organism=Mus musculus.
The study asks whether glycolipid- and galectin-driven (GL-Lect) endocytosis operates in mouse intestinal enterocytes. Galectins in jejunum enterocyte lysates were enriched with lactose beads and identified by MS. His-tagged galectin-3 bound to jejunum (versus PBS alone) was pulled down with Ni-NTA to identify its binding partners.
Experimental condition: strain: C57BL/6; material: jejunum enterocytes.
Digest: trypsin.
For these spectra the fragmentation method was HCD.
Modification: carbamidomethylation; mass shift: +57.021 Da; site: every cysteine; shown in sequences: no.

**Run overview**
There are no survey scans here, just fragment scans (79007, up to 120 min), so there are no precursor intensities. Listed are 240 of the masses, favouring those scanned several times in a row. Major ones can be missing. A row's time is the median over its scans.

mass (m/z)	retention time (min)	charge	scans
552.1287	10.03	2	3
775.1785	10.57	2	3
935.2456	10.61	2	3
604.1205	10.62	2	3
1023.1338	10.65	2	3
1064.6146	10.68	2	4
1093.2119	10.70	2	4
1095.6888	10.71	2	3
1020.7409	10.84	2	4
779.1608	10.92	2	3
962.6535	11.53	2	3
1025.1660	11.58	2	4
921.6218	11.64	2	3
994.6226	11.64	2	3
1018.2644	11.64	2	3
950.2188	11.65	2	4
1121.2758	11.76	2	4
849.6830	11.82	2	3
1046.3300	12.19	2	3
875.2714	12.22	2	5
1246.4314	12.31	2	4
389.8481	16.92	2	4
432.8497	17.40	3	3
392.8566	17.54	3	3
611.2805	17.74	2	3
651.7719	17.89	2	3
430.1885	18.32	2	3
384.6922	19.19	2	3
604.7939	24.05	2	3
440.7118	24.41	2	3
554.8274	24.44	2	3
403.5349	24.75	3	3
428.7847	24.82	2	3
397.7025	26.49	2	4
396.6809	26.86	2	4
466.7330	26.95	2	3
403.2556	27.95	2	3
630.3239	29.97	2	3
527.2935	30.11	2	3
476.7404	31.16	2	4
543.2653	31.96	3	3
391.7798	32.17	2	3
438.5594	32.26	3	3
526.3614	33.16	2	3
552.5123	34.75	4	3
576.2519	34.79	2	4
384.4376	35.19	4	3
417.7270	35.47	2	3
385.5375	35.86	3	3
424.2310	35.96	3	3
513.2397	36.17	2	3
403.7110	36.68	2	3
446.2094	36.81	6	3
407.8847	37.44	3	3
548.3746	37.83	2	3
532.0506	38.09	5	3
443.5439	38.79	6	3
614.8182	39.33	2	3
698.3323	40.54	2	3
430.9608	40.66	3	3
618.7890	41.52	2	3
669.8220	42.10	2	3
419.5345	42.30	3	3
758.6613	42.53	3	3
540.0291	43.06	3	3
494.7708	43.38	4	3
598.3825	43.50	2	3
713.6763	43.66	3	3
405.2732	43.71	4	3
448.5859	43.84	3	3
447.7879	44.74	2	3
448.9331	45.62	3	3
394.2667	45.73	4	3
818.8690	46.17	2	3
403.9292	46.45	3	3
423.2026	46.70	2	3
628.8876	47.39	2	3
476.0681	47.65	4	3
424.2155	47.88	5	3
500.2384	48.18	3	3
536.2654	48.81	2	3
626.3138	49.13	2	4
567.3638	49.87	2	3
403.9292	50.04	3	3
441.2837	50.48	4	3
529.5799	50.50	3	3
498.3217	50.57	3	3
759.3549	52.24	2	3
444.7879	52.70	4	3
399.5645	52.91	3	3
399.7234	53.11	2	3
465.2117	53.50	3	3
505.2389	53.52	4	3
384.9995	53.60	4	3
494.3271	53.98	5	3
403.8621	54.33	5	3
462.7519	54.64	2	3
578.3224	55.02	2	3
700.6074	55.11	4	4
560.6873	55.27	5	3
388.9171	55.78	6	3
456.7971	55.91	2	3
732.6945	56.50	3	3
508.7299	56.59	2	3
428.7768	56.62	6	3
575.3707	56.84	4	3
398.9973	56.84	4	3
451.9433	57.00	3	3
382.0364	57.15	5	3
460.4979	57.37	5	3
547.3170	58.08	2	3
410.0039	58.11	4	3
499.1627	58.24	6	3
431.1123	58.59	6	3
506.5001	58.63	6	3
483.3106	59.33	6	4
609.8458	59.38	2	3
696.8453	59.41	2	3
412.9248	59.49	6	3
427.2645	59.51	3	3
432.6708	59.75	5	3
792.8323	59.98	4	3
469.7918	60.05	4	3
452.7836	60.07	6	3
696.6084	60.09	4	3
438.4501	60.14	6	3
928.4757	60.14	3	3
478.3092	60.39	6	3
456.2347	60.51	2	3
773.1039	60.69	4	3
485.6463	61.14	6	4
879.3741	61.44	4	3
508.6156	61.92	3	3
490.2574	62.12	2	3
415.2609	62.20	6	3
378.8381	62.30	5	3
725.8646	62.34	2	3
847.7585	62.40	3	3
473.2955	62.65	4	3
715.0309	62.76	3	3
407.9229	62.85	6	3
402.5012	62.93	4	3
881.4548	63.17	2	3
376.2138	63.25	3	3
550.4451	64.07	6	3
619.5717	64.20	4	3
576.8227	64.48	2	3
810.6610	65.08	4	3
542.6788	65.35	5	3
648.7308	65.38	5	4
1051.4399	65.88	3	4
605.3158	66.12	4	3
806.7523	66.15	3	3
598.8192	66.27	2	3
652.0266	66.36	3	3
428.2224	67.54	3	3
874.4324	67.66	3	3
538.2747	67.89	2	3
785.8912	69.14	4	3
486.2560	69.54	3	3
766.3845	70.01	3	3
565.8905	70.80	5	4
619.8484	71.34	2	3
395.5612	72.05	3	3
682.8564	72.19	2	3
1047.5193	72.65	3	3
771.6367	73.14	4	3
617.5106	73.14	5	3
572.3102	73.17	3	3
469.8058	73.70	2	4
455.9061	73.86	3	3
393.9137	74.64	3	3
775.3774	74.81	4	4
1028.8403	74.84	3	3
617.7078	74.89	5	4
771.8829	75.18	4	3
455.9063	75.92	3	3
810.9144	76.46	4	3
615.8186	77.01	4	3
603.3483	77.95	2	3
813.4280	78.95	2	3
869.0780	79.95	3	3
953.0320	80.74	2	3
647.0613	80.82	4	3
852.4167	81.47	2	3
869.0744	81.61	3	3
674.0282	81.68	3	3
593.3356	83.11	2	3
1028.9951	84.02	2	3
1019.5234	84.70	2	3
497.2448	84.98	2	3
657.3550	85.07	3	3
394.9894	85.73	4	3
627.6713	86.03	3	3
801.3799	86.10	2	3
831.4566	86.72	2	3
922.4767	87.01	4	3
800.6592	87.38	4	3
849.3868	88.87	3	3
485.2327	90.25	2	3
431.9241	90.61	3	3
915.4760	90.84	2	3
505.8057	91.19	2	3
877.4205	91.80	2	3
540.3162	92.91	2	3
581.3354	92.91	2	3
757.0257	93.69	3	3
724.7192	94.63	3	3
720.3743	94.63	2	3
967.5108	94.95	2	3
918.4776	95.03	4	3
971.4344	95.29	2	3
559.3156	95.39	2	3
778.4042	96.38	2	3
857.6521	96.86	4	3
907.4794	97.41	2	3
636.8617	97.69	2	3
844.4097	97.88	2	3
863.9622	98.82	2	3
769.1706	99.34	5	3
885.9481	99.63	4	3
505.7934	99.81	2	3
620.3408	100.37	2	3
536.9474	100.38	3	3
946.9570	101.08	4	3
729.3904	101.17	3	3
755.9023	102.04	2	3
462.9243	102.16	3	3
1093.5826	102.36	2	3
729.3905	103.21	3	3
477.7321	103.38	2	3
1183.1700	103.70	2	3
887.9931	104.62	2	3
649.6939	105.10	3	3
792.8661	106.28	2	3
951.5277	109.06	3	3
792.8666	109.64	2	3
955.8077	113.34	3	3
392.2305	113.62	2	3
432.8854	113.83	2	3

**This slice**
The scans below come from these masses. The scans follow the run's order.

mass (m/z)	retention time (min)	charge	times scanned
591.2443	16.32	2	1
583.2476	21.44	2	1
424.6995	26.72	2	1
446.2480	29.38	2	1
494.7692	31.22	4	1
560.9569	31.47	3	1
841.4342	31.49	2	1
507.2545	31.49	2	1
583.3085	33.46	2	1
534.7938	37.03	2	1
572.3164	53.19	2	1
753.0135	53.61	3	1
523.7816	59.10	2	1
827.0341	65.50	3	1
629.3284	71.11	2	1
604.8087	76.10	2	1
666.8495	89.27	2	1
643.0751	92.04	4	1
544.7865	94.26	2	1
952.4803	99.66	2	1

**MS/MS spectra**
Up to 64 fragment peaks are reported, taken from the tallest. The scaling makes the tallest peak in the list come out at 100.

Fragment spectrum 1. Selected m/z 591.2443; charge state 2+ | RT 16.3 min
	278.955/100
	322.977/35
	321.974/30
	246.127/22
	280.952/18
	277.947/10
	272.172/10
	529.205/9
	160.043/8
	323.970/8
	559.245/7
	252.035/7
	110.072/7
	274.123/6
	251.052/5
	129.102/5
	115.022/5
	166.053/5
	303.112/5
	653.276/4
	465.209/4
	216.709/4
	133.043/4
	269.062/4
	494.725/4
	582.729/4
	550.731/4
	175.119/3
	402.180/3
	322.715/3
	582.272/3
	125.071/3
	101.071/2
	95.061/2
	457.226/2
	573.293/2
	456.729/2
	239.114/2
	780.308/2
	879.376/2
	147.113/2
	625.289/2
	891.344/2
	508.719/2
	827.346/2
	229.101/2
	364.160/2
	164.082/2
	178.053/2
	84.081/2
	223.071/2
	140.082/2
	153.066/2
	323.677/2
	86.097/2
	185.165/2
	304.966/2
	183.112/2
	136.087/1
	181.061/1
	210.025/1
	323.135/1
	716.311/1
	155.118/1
Fragment matches:
mz,ion
86.097,immonium L/I
101.071,immonium Q
110.072,immonium H
133.043,a1
166.053,y1
239.114,y2-CH4SO
246.127,a2
274.123,b2
303.112,y2
402.180,b3
465.209,y4-CH4SO
508.719,b8++
529.205,y4
559.245,precursor-CH4SO++
582.729,precursor-NH3++
625.289,a5
653.276,b5
716.311,y6-CH4SO
780.308,y6
879.376,b7
891.344,y7-NH3
Match: CLQNHPEHM[Oxidation]
Confidence in the match: 99%

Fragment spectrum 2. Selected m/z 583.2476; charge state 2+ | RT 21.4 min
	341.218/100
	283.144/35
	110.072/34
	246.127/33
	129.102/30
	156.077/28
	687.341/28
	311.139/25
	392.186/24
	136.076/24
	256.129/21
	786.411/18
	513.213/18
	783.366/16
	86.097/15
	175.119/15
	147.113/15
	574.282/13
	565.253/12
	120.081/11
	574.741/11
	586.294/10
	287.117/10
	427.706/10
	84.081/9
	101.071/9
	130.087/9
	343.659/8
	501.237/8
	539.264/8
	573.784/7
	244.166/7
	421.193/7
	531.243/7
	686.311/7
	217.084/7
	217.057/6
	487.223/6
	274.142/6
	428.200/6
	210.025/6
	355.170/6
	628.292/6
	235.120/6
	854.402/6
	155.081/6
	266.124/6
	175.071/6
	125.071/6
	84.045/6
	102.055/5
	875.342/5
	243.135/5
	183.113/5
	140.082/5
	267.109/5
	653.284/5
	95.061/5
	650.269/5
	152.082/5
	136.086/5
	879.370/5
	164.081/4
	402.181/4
Relative to scan 1, this peptide measures about 15.99 Da lighter. Shared peaks include scan 1's b3, b5 and b7. Moved by the same mass: that scan's y2 to 287.117, y4 to 513.213.
Fragment matches:
mz,ion
84.045,immonium E-H2O
86.097,immonium L/I
101.071,immonium Q
102.055,immonium E
110.072,immonium H
246.127,a2
287.117,y2
402.181,b3
513.213,y4
574.741,precursor-NH3++
650.269,y5
653.284,b5
875.342,y7-NH3
879.370,b7
Match: CLQNHPEHM
Confidence in the match: 98%

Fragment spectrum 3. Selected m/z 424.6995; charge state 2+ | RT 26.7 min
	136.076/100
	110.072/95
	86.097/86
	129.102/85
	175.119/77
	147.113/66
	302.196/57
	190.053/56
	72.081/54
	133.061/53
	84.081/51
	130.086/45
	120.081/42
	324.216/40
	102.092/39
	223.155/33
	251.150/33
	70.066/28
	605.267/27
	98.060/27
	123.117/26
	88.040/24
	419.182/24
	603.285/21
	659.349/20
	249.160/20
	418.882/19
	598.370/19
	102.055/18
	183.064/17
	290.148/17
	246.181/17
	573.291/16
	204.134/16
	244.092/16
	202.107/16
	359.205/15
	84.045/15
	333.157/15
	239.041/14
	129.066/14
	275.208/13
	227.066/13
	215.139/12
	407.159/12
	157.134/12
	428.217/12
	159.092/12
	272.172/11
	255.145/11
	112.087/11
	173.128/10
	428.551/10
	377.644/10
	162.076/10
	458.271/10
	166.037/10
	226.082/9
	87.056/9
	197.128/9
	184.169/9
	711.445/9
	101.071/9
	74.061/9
Fragment matches:
mz,ion
70.066,immonium P
72.081,immonium V
87.056,immonium N
112.087,immonium R-NH3
175.119,y1
190.053,b1
255.145,y2-NH3
272.172,y2
359.205,y3
458.271,y4
659.349,y6
Match: [Acetyl]-M[Oxidation]NSVSPR
Confidence in the match: 99%

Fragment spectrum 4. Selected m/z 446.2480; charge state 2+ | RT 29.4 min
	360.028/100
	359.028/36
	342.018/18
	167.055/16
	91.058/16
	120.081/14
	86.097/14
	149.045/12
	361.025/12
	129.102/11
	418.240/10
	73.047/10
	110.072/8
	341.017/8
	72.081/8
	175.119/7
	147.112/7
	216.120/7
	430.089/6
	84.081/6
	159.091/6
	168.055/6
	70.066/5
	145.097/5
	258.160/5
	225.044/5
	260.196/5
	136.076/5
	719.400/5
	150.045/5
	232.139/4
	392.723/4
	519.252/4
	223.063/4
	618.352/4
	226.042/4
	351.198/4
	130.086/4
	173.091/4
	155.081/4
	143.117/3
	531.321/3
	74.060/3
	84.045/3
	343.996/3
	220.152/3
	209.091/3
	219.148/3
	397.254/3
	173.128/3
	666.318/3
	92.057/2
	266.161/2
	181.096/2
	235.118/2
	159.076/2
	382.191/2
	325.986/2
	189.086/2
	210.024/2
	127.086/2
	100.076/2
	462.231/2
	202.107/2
Fragment matches:
mz,ion
72.081,immonium V
74.060,immonium T
86.097,immonium L/I
145.097,a2
155.081,b2-H2O
173.091,b2
175.119,y1
232.139,y2
351.198,y7-H2O++
418.240,y4
531.321,y5
618.352,y6
719.400,y7
Match: ATTSISVGR
Confidence in the match: 90%

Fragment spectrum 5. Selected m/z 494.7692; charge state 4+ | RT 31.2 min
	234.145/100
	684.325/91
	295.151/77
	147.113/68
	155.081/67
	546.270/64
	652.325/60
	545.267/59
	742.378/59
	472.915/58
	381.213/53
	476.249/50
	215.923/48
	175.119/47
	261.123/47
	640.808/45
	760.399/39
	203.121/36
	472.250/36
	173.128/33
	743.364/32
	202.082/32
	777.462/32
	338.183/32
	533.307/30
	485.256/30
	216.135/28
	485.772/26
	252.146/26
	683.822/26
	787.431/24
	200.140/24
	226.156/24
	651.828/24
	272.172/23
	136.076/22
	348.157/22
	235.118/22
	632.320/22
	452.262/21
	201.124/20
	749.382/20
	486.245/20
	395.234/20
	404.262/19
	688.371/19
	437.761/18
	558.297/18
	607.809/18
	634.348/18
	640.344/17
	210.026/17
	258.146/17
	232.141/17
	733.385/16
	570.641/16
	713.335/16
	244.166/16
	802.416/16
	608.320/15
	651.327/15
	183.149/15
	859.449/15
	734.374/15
Fragment matches:
mz,ion
147.113,y1
155.081,b2
258.146,y4-H2O++
404.262,y3
533.307,y4
634.348,y5
640.344,y17+++
733.385,y13-H2O++
742.378,y13++
749.382,y6
Match: GPLPKPHSVSLNDTETRK
Confidence in the match: 90%

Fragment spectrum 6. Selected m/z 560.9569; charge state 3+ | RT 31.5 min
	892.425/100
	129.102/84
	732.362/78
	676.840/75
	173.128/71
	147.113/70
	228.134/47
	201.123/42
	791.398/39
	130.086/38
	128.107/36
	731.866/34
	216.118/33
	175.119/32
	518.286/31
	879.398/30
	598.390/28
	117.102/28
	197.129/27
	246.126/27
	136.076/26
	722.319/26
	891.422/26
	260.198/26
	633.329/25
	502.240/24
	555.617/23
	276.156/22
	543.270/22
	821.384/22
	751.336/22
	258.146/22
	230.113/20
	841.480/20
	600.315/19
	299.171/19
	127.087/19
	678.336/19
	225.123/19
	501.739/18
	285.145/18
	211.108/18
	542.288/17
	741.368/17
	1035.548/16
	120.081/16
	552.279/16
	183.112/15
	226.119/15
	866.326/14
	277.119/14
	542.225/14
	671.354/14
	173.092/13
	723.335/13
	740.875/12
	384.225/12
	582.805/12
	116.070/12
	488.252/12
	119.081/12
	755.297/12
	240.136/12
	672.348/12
Fragment matches:
mz,ion
129.102,y1-H2O
130.086,y1-NH3
147.113,y1
173.128,a2
183.112,b2-H2O
201.123,b2
260.198,y2
518.286,y9++
582.805,y10++
598.390,y5
633.329,y11++
676.840,y12++
731.866,y13-H2O++
732.362,y13-NH3++
740.875,y13++
791.398,y14++
841.480,y7
1035.548,y9
Match: VTQSTEGHDQPQLIK
Confidence in the match: 99%

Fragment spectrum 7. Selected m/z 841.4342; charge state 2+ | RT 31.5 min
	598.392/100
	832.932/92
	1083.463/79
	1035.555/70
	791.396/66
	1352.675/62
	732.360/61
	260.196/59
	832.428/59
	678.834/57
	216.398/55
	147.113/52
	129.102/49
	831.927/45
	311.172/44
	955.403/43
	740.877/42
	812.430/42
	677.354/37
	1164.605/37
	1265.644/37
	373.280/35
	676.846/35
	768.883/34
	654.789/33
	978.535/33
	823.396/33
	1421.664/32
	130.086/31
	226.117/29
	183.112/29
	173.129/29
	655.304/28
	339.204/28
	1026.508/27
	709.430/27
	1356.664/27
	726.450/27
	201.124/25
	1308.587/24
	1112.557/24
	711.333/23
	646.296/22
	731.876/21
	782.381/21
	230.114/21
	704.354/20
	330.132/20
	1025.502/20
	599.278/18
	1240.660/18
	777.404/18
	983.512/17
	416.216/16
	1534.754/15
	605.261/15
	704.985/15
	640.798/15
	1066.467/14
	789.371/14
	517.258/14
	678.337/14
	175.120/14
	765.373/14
Fragment matches:
mz,ion
129.102,y1-H2O
130.086,y1-NH3
147.113,y1
173.129,a2
183.112,b2-H2O
201.124,b2
226.117,int QP
230.114,int TQ
260.196,y2
311.172,b3-H2O
339.204,int PQL
373.280,y3
416.216,b4
517.258,b5
598.392,y5
646.296,b6
654.789,b12++
676.846,y12++
677.354,y12++ iso1
709.430,y6-NH3
711.333,b13++
726.450,y6
731.876,y13-H2O++
732.360,y13-NH3++
740.877,y13++
782.381,y14-H2O++
791.396,y14++
831.927,precursor-H2O++
832.428,precursor-NH3++
832.932,precursor-NH3++ iso1
955.403,b9
978.535,y8
1035.555,y9
1083.463,b10
1164.605,y10
1265.644,y11
1308.587,b12
1352.675,y12
1421.664,b13
1534.754,b14
Match: VTQSTEGHDQPQLIK at M+1
Confidence in the match: 99%

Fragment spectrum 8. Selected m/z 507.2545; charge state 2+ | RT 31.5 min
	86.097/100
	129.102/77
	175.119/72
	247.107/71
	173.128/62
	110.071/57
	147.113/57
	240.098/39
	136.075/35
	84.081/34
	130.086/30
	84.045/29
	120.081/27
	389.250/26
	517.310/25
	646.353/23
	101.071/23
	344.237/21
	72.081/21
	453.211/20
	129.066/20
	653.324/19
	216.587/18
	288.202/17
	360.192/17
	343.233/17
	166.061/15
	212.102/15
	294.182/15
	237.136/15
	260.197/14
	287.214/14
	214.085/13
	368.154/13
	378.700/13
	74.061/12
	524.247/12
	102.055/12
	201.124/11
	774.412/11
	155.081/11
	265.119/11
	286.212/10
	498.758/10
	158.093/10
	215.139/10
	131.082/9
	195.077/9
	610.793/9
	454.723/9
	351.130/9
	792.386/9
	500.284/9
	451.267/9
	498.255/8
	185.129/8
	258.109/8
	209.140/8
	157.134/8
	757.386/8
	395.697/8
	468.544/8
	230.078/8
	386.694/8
Fragment matches:
mz,ion
74.061,immonium T
84.045,a1
86.097,immonium L/I
101.071,immonium Q
102.055,immonium E
158.093,y1-NH3
175.119,y1
212.102,a2
240.098,b2
288.202,y2
351.130,b3-NH3
368.154,b3
378.700,y6-H2O++
389.250,y3
498.255,precursor-H2O++
498.758,precursor-H2O++ iso1
500.284,y4-NH3
517.310,y4
646.353,y5
757.386,y6-NH3
774.412,y6
Match: [Gln->pyro-Glu]-QQQEQTLR
Confidence in the match: 99%

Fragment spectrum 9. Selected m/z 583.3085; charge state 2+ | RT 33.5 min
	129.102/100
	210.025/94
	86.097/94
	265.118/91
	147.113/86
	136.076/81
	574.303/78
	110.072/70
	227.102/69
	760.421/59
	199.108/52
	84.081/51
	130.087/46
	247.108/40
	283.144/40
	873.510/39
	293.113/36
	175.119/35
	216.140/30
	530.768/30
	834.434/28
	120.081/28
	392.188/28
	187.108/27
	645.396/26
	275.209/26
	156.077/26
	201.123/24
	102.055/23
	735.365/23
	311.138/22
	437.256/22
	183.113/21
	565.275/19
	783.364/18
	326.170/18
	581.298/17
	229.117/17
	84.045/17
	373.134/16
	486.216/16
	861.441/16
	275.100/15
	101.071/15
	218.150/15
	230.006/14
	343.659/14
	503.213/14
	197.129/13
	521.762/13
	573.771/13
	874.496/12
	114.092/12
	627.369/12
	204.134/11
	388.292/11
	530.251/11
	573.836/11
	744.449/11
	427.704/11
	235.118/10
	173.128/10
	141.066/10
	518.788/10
Fragment matches:
mz,ion
84.045,immonium E-H2O
84.081,immonium K-NH3
86.097,immonium L/I
101.071,immonium Q
102.055,a1
129.102,y1-H2O
130.087,y1-NH3
136.076,immonium Y
147.113,y1
265.118,a2
275.100,b2-H2O
275.209,y2
293.113,b2
373.134,int DEQ
388.292,y3
437.256,y7++
486.216,int LDEQ
503.213,b4-H2O
518.788,y8++
574.303,precursor-H2O++
645.396,y5
760.421,y6
873.510,y7
Match: EYLDEQIKK
Confidence in the match: 99%

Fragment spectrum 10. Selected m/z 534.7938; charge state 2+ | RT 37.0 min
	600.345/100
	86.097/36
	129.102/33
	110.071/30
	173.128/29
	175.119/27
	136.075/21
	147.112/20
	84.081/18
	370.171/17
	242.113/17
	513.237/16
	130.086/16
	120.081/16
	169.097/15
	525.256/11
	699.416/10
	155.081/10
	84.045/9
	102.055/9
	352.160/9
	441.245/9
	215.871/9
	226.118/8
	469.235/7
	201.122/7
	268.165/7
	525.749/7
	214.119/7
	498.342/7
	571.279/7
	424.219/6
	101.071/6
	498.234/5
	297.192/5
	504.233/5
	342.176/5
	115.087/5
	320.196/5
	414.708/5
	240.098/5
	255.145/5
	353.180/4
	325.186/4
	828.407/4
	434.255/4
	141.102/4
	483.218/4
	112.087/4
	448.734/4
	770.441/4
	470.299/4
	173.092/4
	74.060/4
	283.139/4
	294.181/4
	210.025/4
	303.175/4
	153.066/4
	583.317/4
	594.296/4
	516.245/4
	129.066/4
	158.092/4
Fragment matches:
mz,ion
74.060,immonium T
84.045,immonium Q-NH3
101.071,immonium Q
112.087,immonium R-NH3
158.092,y1-NH3
175.119,y1
226.118,int GPA
268.165,int PAV
283.139,int GGPA
303.175,y2
325.186,int GPAV
342.176,a5
352.160,b5-H2O
370.171,b5
434.255,y8++
441.245,a6
469.235,b6
583.317,y5-NH3
600.345,y5
699.416,y6
770.441,y7
Match: SGGPAVPTVQR
Confidence in the match: 99%

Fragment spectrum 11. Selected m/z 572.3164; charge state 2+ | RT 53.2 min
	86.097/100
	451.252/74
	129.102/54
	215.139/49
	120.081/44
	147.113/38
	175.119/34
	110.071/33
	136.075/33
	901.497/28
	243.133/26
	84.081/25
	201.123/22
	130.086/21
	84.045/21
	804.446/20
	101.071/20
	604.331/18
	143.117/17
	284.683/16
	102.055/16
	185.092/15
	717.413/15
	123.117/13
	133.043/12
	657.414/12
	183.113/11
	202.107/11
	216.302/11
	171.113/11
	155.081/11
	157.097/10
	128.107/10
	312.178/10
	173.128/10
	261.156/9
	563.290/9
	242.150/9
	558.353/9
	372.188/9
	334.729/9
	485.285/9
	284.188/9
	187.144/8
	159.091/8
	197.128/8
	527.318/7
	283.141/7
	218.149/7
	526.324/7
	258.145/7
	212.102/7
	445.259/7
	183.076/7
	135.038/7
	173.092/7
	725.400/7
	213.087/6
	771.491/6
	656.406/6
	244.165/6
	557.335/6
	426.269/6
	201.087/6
Fragment matches:
mz,ion
84.045,immonium E-H2O
84.081,immonium K-NH3
86.097,immonium L/I
101.071,immonium Q
102.055,immonium E
129.102,y1-H2O
130.086,y1-NH3
147.113,y1
215.139,a2
243.133,b2
258.145,y2-H2O
451.252,y8++
604.331,y5
717.413,y6
804.446,y7
901.497,y8
Match: LEPSLSIQEK
Confidence in the match: 99%

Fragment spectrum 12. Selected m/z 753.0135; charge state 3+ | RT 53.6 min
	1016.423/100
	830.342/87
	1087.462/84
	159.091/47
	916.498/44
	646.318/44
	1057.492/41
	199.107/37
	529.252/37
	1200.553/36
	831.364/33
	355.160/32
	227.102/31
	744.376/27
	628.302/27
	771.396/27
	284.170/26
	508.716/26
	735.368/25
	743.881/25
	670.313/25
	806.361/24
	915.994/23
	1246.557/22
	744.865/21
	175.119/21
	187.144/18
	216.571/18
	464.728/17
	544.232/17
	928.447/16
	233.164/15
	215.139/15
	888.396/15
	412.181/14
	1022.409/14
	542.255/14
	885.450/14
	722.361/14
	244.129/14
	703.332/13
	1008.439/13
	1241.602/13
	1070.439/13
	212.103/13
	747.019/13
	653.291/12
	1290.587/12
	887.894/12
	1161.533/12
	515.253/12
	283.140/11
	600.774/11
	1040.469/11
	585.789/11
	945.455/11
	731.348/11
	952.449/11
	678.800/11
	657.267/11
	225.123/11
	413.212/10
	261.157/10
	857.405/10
Fragment matches:
mz,ion
159.091,immonium W
199.107,a2
212.103,int PN
227.102,b2
283.140,int PNA
284.170,y2
355.160,b3
412.181,int PNAE
413.212,y3
464.728,b8++
508.716,y7++
529.252,b9++
542.255,y4
544.232,y8++
585.789,b10++
600.774,y9++
628.302,b5-H2O
646.318,b5
653.291,y5-NH3
670.313,y5
806.361,y13++
830.342,y6
857.405,b7
887.894,y14++
888.396,y14++ iso1
928.447,b8
1016.423,y7
1040.469,b9-NH3
1057.492,b9
1070.439,y8-NH3
1087.462,y8
1241.602,b11
Match: [Delta:H(2)C(2)]-EAQKYPNAELAWCQEEHK
Confidence in the match: 85%

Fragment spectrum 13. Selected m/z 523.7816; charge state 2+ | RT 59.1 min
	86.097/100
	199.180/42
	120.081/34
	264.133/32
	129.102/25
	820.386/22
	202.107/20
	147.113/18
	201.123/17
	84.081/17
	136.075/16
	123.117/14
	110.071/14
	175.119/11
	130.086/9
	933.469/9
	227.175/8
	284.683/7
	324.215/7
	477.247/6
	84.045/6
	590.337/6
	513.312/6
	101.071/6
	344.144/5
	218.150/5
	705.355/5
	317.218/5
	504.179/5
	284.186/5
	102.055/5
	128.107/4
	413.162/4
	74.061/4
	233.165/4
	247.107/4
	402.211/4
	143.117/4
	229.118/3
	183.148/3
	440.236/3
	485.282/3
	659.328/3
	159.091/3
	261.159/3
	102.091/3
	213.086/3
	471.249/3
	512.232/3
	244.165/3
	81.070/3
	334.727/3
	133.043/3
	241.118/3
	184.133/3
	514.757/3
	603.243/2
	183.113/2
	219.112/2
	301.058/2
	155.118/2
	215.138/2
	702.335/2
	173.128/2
Fragment matches:
mz,ion
84.081,immonium K-NH3
86.097,immonium L/I
129.102,y1-H2O
130.086,y1-NH3
133.043,immonium C(cam)
147.113,y1
199.180,a2
201.123,y2-NH3
218.150,y2
227.175,b2
229.118,int LD
317.218,y3
344.144,int LDD
477.247,y4
504.179,int DDIC
590.337,y5
705.355,y6
820.386,y7
933.469,y8
Match: ILDDICVAK
Confidence in the match: 99%

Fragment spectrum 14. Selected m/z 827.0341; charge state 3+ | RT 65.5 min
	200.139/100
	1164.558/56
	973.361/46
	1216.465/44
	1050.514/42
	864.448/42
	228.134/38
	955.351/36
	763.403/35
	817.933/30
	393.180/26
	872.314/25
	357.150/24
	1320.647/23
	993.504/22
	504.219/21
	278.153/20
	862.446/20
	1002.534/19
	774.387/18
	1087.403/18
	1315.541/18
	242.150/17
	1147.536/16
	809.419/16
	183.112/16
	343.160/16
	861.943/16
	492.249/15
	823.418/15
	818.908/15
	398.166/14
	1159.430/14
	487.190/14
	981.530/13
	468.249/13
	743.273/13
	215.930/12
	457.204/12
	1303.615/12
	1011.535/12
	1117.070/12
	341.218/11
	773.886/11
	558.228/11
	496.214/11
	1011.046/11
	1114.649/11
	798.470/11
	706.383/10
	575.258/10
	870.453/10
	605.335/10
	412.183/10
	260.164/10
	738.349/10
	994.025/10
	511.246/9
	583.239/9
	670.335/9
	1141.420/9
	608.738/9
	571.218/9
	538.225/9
Fragment matches:
mz,ion
278.153,y2
393.180,y3
487.190,b8++
492.249,y4
496.214,b4
571.218,b9-H2O++
583.239,b5
605.335,y5
608.738,b10++
706.383,y6
743.273,b6
763.403,y7
864.448,y8
872.314,b7
955.351,b8-H2O
973.361,b8
993.504,y9
1050.514,y10
1141.420,b9-H2O
1147.536,y11-NH3
1159.430,b9
1164.558,y11
1216.465,b10
1303.615,y13-NH3
1315.541,b11
1320.647,y13
Match: HTQESCETWGVNGETGTLVDMK
Confidence in the match: 99%

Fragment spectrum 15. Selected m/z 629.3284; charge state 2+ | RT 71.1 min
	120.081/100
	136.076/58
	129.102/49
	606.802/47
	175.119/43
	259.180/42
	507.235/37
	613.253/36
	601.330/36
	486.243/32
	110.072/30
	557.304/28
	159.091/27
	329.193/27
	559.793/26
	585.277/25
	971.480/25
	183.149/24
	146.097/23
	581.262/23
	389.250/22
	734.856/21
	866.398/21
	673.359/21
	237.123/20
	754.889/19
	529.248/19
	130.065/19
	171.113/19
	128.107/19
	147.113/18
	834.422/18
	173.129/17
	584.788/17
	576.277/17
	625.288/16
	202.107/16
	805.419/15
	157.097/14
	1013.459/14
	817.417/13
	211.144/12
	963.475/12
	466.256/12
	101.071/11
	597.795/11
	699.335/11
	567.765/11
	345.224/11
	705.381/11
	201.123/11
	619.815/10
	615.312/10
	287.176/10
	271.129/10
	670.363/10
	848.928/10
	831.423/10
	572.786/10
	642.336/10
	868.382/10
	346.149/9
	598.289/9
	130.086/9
Fragment matches: none made
Match: unknown

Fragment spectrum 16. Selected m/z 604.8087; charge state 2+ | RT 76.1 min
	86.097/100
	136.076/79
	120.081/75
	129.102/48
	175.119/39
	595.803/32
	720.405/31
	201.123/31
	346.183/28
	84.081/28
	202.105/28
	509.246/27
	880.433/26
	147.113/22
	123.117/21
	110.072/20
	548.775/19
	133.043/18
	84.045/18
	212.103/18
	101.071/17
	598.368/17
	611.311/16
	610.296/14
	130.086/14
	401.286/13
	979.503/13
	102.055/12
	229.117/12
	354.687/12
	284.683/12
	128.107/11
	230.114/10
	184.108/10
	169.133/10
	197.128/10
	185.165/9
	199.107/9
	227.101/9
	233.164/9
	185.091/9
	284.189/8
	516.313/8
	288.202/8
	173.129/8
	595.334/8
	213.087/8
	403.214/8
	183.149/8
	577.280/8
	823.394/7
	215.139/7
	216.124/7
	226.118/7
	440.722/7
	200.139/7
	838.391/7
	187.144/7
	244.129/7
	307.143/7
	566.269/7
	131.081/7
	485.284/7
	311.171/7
Fragment matches:
mz,ion
84.045,immonium Q-NH3
86.097,immonium L/I
101.071,a1
120.081,immonium F
133.043,immonium C(cam)
175.119,y1
212.103,b2-H2O
213.087,b2-NH3
230.114,b2
288.202,y2
311.171,b3-H2O
401.286,y3
440.722,y7++
516.313,y4
595.803,precursor-H2O++
720.405,y6
880.433,y7
979.503,y8
Match: QTVCGFDLLR
Confidence in the match: 99%

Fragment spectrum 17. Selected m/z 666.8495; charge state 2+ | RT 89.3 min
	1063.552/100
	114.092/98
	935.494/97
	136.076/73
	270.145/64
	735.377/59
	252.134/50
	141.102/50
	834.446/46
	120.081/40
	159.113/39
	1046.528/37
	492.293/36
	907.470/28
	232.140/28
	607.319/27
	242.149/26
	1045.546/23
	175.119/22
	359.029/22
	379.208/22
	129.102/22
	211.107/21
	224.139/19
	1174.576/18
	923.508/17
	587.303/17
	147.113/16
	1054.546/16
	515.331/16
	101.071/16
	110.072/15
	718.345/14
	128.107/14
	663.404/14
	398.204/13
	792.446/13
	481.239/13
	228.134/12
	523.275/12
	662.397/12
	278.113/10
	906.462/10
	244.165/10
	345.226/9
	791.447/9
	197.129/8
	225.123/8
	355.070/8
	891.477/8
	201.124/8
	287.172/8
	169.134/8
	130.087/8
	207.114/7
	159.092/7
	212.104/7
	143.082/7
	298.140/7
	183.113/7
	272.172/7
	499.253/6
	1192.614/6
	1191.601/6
Fragment matches:
mz,ion
101.071,immonium Q
114.092,a1
120.081,immonium F
175.119,y1
183.113,int TV-H2O
201.124,int TV
228.134,int VQ
232.140,y2
242.149,a2
252.134,b2-H2O
270.145,b2
379.208,y3
398.204,b3
481.239,b4-H2O
492.293,y4
499.253,b4
523.275,y9-H2O++
587.303,y10-H2O++
607.319,y5
718.345,y6-NH3
735.377,y6
834.446,y7
935.494,y8
1045.546,y9-H2O
1046.528,y9-NH3
1063.552,y9
1174.576,y10-NH3
1191.601,y10
1192.614,y10 iso1
Match: [Acetyl]-VQQTVQDLFGR
Confidence in the match: 85%

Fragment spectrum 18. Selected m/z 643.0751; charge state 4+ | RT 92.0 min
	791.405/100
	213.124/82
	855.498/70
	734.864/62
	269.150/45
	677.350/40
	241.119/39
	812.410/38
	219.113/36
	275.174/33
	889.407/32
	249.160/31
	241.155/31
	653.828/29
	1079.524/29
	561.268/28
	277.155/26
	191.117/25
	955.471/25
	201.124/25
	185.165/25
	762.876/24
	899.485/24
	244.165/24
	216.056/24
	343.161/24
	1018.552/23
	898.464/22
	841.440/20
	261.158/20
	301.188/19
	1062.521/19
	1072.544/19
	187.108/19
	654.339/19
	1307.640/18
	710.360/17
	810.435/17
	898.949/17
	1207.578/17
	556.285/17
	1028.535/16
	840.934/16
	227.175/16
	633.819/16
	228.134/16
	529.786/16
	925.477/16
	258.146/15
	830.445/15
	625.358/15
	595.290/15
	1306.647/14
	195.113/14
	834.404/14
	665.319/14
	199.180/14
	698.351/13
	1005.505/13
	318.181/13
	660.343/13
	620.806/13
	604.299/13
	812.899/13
Fragment matches:
mz,ion
191.117,a2
219.113,b2
258.146,y2-NH3
275.174,y2
318.181,b3
343.161,int VQD
556.285,y8++
561.268,b5
620.806,y9++
660.343,b6
677.350,y10++
734.864,y11++
791.405,y12++
840.934,y13++
841.440,y13++ iso1
889.407,b8
898.464,y14++
925.477,y7
955.471,y15++
1062.521,y17++
Match: FAVQDVNDVLDLEWDRHLEQK
Confidence in the match: 99%

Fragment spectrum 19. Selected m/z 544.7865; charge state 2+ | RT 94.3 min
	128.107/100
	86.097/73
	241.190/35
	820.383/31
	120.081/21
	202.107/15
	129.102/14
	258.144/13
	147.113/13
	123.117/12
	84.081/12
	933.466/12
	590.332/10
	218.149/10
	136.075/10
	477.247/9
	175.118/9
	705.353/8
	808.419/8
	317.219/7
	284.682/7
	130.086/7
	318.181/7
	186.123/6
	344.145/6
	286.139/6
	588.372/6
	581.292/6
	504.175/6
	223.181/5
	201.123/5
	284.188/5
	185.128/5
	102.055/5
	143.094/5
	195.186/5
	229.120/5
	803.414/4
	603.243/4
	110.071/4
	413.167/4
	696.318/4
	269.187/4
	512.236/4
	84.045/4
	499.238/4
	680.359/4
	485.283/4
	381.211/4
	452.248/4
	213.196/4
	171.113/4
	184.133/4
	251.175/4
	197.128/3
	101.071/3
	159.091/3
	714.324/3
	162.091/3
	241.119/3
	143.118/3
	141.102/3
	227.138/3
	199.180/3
Relative to scan 13, the neutral mass is about 42.01 Da heavier. Recurring here: scan 13's y1, y2, y3, y4, y5, y6, y7 and y8. Moved by the same mass: that scan's b2 to 269.187.
Fragment matches:
mz,ion
84.081,immonium K-NH3
86.097,immonium L/I
128.107,a1
129.102,y1-H2O
130.086,y1-NH3
143.118,int VA-CO
147.113,y1
171.113,int VA
201.123,y2-NH3
218.149,y2
229.120,int LD
241.190,a2
251.175,b2-H2O
269.187,b2
317.219,y3
344.145,int LDD
477.247,y4
499.238,b4
504.175,int DDIC
590.332,y5
705.353,y6
820.383,y7
933.466,y8
Match: [Acetyl]-ILDDICVAK
Confidence in the match: 90%

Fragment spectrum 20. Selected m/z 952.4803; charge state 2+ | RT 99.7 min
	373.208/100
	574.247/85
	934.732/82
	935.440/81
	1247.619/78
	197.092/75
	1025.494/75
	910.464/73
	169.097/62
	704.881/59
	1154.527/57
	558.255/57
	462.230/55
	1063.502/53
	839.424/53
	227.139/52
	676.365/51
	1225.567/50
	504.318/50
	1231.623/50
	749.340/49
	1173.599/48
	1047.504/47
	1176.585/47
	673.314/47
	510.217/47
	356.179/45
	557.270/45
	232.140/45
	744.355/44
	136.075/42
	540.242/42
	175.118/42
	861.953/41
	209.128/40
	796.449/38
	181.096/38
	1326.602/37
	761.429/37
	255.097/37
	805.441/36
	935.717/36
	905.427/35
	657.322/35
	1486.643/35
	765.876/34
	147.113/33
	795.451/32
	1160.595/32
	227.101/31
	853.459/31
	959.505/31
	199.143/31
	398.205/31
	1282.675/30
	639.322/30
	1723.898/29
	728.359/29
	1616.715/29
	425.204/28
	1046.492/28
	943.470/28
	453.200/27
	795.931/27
Fragment matches:
mz,ion
175.118,y1
744.355,b15++
943.470,precursor-H2O++
959.505,y9
1046.492,b10
1173.599,y11
Match: SSDELAKDVTGAEALLER
Confidence in the match: 40%

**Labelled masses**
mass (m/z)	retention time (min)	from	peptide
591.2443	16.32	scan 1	CLQNHPEHM[Oxidation]
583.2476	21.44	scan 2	CLQNHPEHM
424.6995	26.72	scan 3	[Acetyl]-M[Oxidation]NSVSPR
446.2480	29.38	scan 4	ATTSISVGR
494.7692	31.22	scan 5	GPLPKPHSVSLNDTETRK
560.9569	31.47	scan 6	VTQSTEGHDQPQLIK
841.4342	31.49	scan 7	VTQSTEGHDQPQLIK at M+1
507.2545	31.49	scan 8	[Gln->pyro-Glu]-QQQEQTLR
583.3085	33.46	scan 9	EYLDEQIKK
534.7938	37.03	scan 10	SGGPAVPTVQR
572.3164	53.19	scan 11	LEPSLSIQEK
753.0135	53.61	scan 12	[Delta:H(2)C(2)]-EAQKYPNAELAWCQEEHK
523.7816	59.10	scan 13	ILDDICVAK
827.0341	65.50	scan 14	HTQESCETWGVNGETGTLVDMK
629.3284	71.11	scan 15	unlabelled
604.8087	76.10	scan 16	QTVCGFDLLR
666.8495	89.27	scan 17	[Acetyl]-VQQTVQDLFGR
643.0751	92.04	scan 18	FAVQDVNDVLDLEWDRHLEQK
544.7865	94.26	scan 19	[Acetyl]-ILDDICVAK
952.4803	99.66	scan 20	SSDELAKDVTGAEALLER (only a guess)